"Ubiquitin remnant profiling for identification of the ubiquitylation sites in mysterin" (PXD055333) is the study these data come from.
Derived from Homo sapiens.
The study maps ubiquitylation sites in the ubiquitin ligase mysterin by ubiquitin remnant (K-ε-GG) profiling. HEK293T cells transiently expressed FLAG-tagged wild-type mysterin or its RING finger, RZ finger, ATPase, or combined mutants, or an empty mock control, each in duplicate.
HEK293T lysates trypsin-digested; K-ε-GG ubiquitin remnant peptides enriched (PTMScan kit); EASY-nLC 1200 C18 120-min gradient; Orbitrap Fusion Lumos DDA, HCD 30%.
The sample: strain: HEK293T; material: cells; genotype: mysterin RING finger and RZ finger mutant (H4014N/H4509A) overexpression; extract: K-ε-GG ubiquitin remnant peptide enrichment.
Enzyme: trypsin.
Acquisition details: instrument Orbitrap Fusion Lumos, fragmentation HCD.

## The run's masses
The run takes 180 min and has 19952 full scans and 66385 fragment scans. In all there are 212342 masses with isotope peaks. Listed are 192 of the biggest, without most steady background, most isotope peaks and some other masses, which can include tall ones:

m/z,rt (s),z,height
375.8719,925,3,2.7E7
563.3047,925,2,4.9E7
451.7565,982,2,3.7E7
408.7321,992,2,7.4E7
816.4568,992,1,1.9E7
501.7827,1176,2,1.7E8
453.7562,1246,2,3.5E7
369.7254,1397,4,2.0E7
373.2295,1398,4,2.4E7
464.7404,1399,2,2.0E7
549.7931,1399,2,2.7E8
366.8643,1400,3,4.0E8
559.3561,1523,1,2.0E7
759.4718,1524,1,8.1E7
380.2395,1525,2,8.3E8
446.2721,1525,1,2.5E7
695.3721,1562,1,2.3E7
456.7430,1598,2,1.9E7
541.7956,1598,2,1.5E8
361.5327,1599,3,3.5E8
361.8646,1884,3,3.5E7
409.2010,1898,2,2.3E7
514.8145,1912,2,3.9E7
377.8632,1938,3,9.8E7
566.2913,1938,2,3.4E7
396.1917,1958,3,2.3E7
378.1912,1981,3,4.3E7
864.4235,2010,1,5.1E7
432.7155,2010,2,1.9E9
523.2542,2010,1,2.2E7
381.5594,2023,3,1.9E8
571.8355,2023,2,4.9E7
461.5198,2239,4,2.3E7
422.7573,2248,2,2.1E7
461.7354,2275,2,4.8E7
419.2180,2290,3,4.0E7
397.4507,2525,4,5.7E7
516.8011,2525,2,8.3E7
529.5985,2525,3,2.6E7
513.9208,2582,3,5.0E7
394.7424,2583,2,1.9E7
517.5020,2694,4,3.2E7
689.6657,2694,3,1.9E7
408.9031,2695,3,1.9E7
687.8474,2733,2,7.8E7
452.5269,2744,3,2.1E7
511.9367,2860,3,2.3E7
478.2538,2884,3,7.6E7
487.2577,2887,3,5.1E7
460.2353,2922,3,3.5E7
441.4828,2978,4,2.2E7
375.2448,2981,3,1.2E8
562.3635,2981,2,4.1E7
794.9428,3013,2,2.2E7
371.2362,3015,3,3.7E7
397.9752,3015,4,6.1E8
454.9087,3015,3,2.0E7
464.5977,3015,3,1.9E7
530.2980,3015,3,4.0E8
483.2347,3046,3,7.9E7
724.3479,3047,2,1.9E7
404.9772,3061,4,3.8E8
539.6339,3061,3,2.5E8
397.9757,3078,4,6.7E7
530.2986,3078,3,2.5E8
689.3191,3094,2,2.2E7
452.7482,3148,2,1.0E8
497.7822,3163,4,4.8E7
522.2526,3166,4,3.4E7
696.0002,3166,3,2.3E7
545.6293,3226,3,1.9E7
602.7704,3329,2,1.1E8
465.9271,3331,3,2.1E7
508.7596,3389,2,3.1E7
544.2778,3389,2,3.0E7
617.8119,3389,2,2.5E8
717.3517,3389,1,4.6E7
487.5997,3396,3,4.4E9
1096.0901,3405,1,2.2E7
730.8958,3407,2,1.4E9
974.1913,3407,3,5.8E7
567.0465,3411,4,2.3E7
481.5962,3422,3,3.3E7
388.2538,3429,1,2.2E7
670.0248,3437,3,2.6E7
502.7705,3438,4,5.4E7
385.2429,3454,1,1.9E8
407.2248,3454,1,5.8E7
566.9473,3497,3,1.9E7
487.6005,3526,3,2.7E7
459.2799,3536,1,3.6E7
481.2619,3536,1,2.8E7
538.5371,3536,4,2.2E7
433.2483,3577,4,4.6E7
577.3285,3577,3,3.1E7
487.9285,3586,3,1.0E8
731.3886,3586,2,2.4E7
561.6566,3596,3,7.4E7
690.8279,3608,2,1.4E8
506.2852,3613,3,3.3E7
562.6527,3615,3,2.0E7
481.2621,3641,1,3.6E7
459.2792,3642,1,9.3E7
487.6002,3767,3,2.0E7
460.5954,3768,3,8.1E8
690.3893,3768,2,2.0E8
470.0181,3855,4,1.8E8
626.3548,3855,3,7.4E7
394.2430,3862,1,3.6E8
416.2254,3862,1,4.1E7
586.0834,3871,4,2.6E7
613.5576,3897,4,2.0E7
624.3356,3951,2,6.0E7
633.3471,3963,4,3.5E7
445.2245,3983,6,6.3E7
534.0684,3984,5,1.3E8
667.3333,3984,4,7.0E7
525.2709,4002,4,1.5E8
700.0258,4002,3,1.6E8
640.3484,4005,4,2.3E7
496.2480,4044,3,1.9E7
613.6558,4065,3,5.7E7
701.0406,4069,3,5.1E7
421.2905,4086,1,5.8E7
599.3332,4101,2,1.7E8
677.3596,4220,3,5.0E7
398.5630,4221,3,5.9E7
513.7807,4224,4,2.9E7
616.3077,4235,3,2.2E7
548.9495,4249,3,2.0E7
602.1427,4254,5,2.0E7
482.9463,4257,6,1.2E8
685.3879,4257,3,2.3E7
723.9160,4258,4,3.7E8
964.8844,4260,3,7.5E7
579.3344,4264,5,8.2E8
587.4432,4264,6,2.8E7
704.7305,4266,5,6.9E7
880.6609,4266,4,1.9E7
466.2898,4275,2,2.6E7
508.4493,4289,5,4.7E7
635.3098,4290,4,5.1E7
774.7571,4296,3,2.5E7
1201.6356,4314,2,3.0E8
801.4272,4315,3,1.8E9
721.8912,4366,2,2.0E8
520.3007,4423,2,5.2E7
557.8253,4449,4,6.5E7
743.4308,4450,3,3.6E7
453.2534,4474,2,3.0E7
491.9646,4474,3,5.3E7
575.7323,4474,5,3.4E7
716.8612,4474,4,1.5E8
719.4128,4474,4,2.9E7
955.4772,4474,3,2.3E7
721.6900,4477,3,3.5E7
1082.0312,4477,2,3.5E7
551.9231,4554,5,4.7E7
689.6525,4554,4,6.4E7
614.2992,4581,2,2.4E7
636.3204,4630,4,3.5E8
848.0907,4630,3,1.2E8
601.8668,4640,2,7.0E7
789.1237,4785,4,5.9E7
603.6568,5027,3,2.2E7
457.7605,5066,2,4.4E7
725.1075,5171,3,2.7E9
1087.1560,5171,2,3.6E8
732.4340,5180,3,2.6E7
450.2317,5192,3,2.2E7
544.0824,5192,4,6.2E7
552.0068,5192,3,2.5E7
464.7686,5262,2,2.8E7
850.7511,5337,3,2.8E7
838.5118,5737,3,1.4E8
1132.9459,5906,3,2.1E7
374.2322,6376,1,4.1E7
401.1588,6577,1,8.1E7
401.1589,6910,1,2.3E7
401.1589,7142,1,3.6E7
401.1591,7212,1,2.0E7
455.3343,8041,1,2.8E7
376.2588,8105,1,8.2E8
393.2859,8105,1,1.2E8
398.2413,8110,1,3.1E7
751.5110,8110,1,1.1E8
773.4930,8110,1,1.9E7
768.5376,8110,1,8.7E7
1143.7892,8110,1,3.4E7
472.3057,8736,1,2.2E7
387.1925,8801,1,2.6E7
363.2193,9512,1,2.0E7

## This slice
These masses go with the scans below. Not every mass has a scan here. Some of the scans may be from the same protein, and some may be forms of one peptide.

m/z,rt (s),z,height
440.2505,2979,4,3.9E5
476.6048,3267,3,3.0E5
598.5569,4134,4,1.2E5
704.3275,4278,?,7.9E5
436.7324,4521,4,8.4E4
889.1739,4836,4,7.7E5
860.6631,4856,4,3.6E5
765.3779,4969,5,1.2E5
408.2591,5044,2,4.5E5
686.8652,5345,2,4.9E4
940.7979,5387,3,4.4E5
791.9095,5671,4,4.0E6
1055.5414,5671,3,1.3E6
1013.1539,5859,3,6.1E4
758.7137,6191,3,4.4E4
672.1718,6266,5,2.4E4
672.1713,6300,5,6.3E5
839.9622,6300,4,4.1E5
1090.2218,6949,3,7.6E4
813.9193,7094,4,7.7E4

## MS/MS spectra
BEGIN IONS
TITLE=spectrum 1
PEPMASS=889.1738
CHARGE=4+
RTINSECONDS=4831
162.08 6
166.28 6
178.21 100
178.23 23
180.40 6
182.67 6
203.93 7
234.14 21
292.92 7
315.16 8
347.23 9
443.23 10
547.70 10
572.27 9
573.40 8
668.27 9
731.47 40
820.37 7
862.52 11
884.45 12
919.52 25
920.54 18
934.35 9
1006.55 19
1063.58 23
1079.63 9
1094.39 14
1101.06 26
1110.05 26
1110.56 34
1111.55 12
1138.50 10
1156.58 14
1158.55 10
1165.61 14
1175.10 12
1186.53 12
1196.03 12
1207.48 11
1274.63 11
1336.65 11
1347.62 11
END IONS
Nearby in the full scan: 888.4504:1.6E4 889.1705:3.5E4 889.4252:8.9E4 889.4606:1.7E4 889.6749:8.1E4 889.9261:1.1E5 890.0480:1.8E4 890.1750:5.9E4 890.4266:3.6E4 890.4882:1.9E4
Peak identities:
234.14	y2 +SK
347.23	y3 +I
573.40	y5 +LL
731.47	y7 +GT
862.52	y8 +M
919.52	y9 +G
1006.55	y10 +S
1063.58	y11 +G
443.23	b3 +K(+114.04)EA
572.27	b4 +E
934.35	b7 +SC(+57.02)D
1094.39	b8 +C(+57.02)
547.70	b8^2
1207.48	b9 +L
668.27	b10^2 +Q
1138.50	b19^2
1101.06	y23-H2O^2
1165.61	y24-NH3^2
1186.53	b21-H2O^2
Proposed peptide: K(+114.04)EAESC(+57.02)DC(+57.02)LQGFQLTHSLGGGTGSGMGTLLISK (low); or K(+114.04)EAESC(+57.02)DC(+57.02)LQGFQLTHSLGGGTGSGMGTLLLSK (low)
The I/L forms fit the peaks equally well.

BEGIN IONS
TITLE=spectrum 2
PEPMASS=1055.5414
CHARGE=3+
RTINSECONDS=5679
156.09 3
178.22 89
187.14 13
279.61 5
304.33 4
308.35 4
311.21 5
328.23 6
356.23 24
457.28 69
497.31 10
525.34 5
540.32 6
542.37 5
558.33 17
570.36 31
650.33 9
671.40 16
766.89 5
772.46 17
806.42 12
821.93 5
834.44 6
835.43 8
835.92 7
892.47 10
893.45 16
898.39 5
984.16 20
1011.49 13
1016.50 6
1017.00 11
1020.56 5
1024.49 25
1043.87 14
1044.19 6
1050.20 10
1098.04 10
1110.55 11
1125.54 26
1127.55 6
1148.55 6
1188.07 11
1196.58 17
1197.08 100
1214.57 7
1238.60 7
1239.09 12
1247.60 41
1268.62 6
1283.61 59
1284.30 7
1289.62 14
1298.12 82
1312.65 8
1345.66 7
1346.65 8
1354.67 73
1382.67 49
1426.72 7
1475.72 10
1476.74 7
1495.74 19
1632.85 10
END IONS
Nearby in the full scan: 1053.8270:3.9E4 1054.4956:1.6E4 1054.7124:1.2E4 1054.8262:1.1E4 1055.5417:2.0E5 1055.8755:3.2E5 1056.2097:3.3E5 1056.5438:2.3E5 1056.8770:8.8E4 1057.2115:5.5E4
Peak identities:
650.33	y5
806.42	y7 +GV
893.45	y8 +S
1024.49	y9 +M
1125.54	y10 +T
1196.58	y11 +A
1283.61	y12 +S
1382.67	y13 +V
1495.74	y14 +L
1016.50	y19^2
1098.04	y20^2 +Y
1148.55	y21^2 +T
1197.08	y22^2 +P
1247.60	y23^2 +T
1298.12	y24^2 +T
1354.67	y25^2 +L
984.16	y26^3 +K(+114.04)
457.28	b3 +TLK(+114.04)
570.36	b4 +L
671.40	b5 +T
772.46	b6 +T
766.89	b13^2
835.43	b14^2 +H
1188.07	y22-H2O^2
1238.60	y23-H2O^2
1239.09	y23-NH3^2
1289.62	y24-NH3^2
1345.66	y25-H2O^2
187.14	a2
542.37	a4
328.23	int LK(+114.04)-CO
356.23	int LK(+114.04)
558.33	int K(+114.04)LTT
1017.00	y19^2 M+1
Proposed peptide: TLK(+114.04)LTTPTYGDLNHLVSATMSGVTTC(+57.02)LR (high)

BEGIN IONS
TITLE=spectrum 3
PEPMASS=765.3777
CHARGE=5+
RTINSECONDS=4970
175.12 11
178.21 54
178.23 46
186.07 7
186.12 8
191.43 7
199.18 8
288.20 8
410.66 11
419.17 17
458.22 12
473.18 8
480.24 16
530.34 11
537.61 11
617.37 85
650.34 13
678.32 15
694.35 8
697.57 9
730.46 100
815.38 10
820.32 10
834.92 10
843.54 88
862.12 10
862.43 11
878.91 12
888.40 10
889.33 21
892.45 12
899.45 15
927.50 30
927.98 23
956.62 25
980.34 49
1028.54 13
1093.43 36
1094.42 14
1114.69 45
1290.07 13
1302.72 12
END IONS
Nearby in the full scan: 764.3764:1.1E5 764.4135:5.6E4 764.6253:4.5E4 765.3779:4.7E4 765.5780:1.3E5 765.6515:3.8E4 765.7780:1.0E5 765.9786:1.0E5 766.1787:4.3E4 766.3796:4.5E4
Peak identities:
175.12	y1 +R
288.20	y2 +I
530.34	y3 +K(+114.04)
617.37	y4 +S
730.46	y5 +I
843.54	y6 +L
956.62	y7 +L
1114.69	y9 +GT
1028.54	y20^2
458.22	b4
820.32	b7 +SC(+57.02)D
410.66	b7^2
980.34	b8 +C(+57.02)
1093.43	b9 +L
Proposed peptide: KEAESC(+57.02)DC(+57.02)LQGFQLTHSLGGGTGSGMGTLLISK(+114.04)IR (low); or KEAESC(+57.02)DC(+57.02)LQGFQLTHSLGGGTGSGMGTLLLSK(+114.04)IR (low)
The I/L forms fit the peaks equally well.

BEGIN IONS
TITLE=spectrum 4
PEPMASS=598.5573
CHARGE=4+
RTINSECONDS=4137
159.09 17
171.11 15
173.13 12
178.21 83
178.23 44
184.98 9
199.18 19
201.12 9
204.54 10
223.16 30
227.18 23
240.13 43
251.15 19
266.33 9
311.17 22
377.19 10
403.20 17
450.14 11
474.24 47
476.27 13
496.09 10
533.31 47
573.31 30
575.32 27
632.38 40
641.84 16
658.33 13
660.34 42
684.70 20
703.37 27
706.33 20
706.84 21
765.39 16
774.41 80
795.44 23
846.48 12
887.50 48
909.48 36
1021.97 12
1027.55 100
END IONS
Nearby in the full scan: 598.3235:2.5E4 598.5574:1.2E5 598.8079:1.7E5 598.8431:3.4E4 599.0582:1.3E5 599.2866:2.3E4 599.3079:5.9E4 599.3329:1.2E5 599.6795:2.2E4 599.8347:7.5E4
Peak identities: none
Proposed peptide: unidentified

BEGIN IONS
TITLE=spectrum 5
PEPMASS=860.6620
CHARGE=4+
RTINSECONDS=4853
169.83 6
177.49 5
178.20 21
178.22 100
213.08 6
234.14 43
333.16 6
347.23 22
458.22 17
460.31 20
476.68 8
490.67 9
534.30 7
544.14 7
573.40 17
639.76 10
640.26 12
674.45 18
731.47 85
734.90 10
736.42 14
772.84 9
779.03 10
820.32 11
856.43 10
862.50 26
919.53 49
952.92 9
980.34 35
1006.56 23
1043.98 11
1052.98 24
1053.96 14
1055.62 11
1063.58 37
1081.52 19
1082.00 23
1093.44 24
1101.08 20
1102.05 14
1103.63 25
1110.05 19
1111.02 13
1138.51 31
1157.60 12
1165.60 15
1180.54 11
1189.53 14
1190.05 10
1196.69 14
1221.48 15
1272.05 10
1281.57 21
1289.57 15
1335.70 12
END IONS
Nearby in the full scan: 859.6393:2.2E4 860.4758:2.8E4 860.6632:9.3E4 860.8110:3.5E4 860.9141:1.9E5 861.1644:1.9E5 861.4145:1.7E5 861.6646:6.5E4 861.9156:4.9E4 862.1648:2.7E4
Peak identities:
234.14	y2 +SK
347.23	y3 +I
460.31	y4 +L
573.40	y5 +L
674.45	y6 +T
731.47	y7 +G
862.50	y8 +M
919.53	y9 +G
1006.56	y10 +S
1063.58	y11 +G
1335.70	y15
458.22	b4
820.32	b7 +SC(+57.02)D
980.34	b8 +C(+57.02)
490.67	b8^2
1093.44	b9 +L
1221.48	b10 +Q
639.76	b11^2 +G
952.92	b16^2
1052.98	b18^2 +SL
1138.51	b21^2 +GGG
1289.57	b25^2
1101.08	y23-H2O^2
1165.60	y24-NH3^2
1043.98	b18-H2O^2
1180.54	b22-NH3^2
640.26	b11^2 M+1
Proposed peptide: KEAESC(+57.02)DC(+57.02)LQGFQLTHSLGGGTGSGMGTLLISK (low); or KEAESC(+57.02)DC(+57.02)LQGFQLTHSLGGGTGSGMGTLLLSK (low)
The I/L forms fit the peaks equally well.

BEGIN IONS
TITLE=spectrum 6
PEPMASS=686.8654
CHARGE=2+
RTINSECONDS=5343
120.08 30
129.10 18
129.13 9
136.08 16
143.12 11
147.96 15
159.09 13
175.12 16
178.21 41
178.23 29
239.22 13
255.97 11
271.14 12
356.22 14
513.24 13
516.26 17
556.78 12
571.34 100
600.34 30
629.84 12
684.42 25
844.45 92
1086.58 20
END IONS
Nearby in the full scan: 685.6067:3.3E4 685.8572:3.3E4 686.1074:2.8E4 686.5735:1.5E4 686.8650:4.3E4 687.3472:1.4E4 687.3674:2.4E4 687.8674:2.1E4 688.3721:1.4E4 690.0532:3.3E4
Peak identities:
175.12	y1 +R
571.34	y4 +PLW
684.42	y5 +I
844.45	y6 +C(+57.02)
600.34	y8^2 +LK(+114.04)
516.26	int LK(+114.04)C(+57.02)
159.09	Imm-W
Proposed peptide: (+42.01)-MLK(+114.04)C(+57.02)IPLWR (high)

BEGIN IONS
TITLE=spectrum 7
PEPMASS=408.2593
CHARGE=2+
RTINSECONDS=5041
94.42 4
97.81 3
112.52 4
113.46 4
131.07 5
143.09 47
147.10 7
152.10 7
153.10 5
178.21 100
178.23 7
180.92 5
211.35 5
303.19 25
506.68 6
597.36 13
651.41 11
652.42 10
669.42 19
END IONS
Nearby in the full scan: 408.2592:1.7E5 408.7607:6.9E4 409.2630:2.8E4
Peak identities: none
Proposed peptide: unidentified

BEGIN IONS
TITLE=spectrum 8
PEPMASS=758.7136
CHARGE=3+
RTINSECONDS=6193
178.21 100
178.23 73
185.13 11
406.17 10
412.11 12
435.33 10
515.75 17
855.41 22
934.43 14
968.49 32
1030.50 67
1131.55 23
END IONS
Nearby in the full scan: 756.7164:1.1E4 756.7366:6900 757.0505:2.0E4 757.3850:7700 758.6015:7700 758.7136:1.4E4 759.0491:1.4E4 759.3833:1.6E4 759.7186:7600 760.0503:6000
Peak identities:
1030.50	y8
515.75	y8^2
855.41	b8
968.49	b9 +I
1131.55	b10 +Y
Proposed peptide: DAVMSHTLIYIPSYFDFVR (low)

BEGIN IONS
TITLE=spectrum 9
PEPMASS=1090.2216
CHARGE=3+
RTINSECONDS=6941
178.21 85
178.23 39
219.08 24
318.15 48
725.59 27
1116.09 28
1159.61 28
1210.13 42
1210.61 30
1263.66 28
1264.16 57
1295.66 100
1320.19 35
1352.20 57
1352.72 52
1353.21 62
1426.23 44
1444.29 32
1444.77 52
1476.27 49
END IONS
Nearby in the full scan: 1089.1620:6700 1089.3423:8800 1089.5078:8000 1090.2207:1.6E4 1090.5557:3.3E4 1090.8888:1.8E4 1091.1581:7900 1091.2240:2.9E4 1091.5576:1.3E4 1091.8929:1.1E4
Peak identities:
1116.09	y18^2
1210.13	y20^2 +ST
1295.66	y22^2 +GN
1352.20	y23^2 +I
1476.27	y25^2 +TF
219.08	b2 +M(+15.99)A
318.15	b3 +V
1263.66	y22-CH4SO^2
1264.16	y22-CH4SO^2 M+1
Proposed peptide: M(+15.99)AVTFIGNSTAIQELFKRISEQFTAM(+15.99)FR (low)

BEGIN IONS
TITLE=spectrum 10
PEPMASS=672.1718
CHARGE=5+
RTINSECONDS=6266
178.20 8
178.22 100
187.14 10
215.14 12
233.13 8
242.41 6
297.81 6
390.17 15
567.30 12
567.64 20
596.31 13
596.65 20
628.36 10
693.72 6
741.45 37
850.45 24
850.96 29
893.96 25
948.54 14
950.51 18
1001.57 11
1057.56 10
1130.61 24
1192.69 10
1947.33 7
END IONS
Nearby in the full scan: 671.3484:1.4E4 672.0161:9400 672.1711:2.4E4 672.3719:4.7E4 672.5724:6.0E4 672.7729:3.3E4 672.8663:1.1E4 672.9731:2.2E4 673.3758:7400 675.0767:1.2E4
Peak identities:
948.54	y8
850.45	y14^2
567.30	y14^3
893.96	y15^2 +S
596.31	y15^3
950.51	y16^2 +L
1057.56	y18^2 +TL
628.36	b6
741.45	b7 +I
1001.57	b9 +PY
1130.61	b10 +E
187.14	int IT-CO
215.14	int IT
390.17	int PYE
567.64	y14^3 M+1
596.65	y15^3 M+1
850.96	y14^2 M+1
Proposed peptide: KGELSIIPYEITLLSPC(+57.02)LHMLPHLHFGLK (fairly high)

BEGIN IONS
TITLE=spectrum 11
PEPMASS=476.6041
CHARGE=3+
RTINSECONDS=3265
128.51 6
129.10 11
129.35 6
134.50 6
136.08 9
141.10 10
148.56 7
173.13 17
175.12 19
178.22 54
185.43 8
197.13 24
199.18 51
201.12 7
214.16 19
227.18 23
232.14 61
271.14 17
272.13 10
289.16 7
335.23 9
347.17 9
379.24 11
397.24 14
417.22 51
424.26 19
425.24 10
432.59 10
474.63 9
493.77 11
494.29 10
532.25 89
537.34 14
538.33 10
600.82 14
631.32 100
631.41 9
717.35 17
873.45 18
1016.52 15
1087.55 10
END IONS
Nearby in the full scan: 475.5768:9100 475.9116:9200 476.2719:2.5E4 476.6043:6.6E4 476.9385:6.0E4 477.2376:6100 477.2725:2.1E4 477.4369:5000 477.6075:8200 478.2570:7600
Peak identities:
175.12	y1 +R
289.16	y2 +N
417.22	y3 +Q
532.25	y4 +D
631.32	y5 +V
873.45	y6 +K(+114.04)
493.77	y7^2 +L
272.13	y2-NH3
424.26	b4-H2O
425.24	b4-NH3
537.34	b5-H2O
538.33	b5-NH3
214.16	a2
173.13	int LS-CO
199.18	int IL-CO
201.12	int LS
227.18	int IL
Proposed peptide: QLSILK(+114.04)VDQNR (high)

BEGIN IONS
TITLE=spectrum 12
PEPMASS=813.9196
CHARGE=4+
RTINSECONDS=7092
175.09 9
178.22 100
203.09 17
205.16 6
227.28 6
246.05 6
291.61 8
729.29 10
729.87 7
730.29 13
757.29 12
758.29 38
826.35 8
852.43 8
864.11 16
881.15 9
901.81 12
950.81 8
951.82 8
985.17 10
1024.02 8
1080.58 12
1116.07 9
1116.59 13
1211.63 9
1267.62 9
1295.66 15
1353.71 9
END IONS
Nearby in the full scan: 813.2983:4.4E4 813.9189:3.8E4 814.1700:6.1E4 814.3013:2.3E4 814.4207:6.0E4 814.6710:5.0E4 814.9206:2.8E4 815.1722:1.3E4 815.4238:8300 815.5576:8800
Peak identities:
1024.02	y16^2
1080.58	y17^2 +I
1116.07	y18^2 +A
1295.66	y22^2
864.11	y22^3
901.81	y23^3 +I
950.81	y24^3 +F
203.09	b2 +MA
852.43	y7-CH4SO
175.09	a2
Proposed peptide: MAVTFIGNSTAIQELFKRISEQFTAM(+15.99)FR (fairly high)

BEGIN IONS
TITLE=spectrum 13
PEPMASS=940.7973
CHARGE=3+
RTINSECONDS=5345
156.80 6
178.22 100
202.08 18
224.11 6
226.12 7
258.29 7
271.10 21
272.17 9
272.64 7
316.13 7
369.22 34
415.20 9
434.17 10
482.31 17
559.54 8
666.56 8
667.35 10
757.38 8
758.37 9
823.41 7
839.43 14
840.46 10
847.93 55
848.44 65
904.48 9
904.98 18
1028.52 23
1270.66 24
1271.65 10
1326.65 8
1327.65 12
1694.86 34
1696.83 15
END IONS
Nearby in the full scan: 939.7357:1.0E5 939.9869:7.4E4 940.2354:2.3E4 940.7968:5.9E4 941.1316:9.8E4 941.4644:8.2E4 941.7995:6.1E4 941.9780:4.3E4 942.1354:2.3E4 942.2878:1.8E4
Peak identities:
272.17	y2 +PR
369.22	y3 +P
482.31	y4 +I
1028.52	y9
1270.66	y10 +K(+114.04)
1694.86	y14
847.93	y14^2
904.48	y15^2 +I
202.08	b2 +NS
839.43	y14-NH3^2
271.10	b3-H2O
434.17	b4-H2O
316.13	int EW
415.20	int VEW
667.35	int PNNVK(+114.04)
848.44	y14^2 M+1
904.98	y15^2 M+1
Proposed peptide: NSSYFVEWIPNNVK(+114.04)TAVC(+57.02)DIPPR (fairly high)

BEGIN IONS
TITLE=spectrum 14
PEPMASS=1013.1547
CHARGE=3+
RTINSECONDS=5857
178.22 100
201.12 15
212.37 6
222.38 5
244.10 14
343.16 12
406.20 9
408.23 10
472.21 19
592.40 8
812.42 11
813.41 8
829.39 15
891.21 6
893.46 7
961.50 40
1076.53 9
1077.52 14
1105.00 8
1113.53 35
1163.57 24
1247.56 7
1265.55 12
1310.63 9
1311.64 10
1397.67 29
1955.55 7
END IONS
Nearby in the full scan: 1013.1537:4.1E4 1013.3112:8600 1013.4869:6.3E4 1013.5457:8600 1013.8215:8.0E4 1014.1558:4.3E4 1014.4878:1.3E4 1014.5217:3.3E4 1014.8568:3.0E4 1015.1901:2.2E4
Peak identities:
408.23	y3 +NFK
961.50	y8
1076.53	y9 +D
1163.57	y10 +S
1310.63	y11 +F
1397.67	y12 +S
1113.53	y18^2
343.16	b3 +DIN
472.21	b4 +E
812.42	b7 +LNL
1105.00	y18-NH3^2
201.12	a2
244.10	int NE
829.39	int PK(+114.04)TC(+57.02)DI
Proposed peptide: DINELNLPK(+114.04)TC(+57.02)DISFSDPDDLLNFK (fairly high)

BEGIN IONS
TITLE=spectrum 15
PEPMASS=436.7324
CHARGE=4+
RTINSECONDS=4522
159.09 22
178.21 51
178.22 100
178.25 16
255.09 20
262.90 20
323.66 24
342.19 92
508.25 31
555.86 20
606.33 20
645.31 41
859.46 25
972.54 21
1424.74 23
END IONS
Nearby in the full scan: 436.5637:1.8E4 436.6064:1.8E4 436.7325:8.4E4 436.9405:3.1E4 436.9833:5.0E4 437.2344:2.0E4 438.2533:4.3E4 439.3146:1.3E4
Peak identities:
508.25	y4
645.31	y5 +H
859.46	y7 +TL
972.54	y8 +L
342.19	b3 +RGQ
159.09	Imm-W
Proposed peptide: RGQPFWLTLHFEGR (fairly high)

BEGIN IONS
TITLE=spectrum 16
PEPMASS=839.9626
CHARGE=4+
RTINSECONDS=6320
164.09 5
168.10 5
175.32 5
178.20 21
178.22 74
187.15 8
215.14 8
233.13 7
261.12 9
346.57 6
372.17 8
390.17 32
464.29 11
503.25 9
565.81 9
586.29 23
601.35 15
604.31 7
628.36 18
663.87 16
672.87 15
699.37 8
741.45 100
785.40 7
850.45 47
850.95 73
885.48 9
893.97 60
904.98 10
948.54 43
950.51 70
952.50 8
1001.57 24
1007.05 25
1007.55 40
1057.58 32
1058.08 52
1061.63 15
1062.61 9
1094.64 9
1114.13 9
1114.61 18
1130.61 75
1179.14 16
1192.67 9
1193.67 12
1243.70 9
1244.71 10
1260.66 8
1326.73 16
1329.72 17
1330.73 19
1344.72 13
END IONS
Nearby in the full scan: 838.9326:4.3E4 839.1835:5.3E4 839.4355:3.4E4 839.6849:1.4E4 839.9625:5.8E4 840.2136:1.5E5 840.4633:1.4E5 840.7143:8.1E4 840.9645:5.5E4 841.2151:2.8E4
The same neutral mass as scan 10, at another charge. Recurring here: scan 10's b7, b9, b10, y8, y14^2, y15^2, y16^2 and y18^2.
Peak identities:
464.29	y4
601.35	y5 +H
948.54	y8 +PHL
1061.63	y9 +L
1192.67	y10 +M
1329.72	y11 +H
850.45	y14^2 +PC(+57.02)L
893.97	y15^2 +S
950.51	y16^2 +L
1007.05	y17^2 +L
1057.58	y18^2 +T
628.36	b6
741.45	b7 +I
1001.57	b9 +PY
1130.61	b10 +E
565.81	b10^2
1243.70	b11 +I
672.87	b12^2 +T
1326.73	b12-H2O
663.87	b12-H2O^2
187.15	int IT-CO
215.14	int IT
233.13	int PY-CO
261.12	int PY
390.17	int PYE
503.25	int IPYE
850.95	y14^2 M+1
1007.55	y17^2 M+1
1058.08	y18^2 M+1
1193.67	y10 M+1
1244.71	b11 M+1
1330.73	y11 M+1
Proposed peptide: KGELSIIPYEITLLSPC(+57.02)LHMLPHLHFGLK (high)

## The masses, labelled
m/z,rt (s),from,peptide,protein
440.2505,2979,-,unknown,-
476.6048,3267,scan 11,QLSILK(+114.04)VDQNR,SCRIB
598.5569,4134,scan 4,unknown,-
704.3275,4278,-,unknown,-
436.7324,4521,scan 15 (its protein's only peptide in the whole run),RGQPFWLTLHFEGR,TGM2 (rests on one peptide)
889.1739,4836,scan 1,K(+114.04)EAESC(+57.02)DC(+57.02)LQGFQLTHSLGGGTGSGMGTLLISK (I or L uncertain),TUBB (or a close relative)
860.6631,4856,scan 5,KEAESC(+57.02)DC(+57.02)LQGFQLTHSLGGGTGSGMGTLLISK (I or L uncertain),TUBB (or a close relative)
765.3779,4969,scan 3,KEAESC(+57.02)DC(+57.02)LQGFQLTHSLGGGTGSGMGTLLISK(+114.04)IR (I or L uncertain),TUBB (or a close relative)
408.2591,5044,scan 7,unknown,-
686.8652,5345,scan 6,(+42.01)-MLK(+114.04)C(+57.02)IPLWR,SCRIB
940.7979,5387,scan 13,NSSYFVEWIPNNVK(+114.04)TAVC(+57.02)DIPPR,TUBB (or a close relative)
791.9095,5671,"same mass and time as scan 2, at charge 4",TLK(+114.04)LTTPTYGDLNHLVSATMSGVTTC(+57.02)LR,TUBB (or a close relative)
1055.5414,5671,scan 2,TLK(+114.04)LTTPTYGDLNHLVSATMSGVTTC(+57.02)LR,TUBB (or a close relative)
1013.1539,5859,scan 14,DINELNLPK(+114.04)TC(+57.02)DISFSDPDDLLNFK,UBE2M
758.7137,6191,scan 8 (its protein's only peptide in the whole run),DAVMSHTLIYIPSYFDFVR (uncertain),"UTP25, if the peptide is right (rests on one peptide)"
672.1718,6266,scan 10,KGELSIIPYEITLLSPC(+57.02)LHMLPHLHFGLK,KARS1
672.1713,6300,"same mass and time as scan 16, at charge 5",KGELSIIPYEITLLSPC(+57.02)LHMLPHLHFGLK,KARS1
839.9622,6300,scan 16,KGELSIIPYEITLLSPC(+57.02)LHMLPHLHFGLK,KARS1
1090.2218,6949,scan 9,M(+15.99)AVTFIGNSTAIQELFKRISEQFTAM(+15.99)FR (uncertain),"TUBB, if the peptide is right"
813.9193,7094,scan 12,MAVTFIGNSTAIQELFKRISEQFTAM(+15.99)FR,TUBB

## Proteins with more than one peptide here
- Scans 1, 2, 3, 5, 12 and 13: 5 peptides of Tubulin beta chain (TUBB, P07437). These scans cover residues 122-156, 214-241, 337-359 and 363-390 of its 444 residues. 4 of the peptides could also come from a close relative. Scan 9 may belong here too.
- Scans 6 and 11: 2 peptides of Protein scribble homolog (SCRIB, Q14160). These scans cover residues 1-9 and 267-277 of its 1655 residues.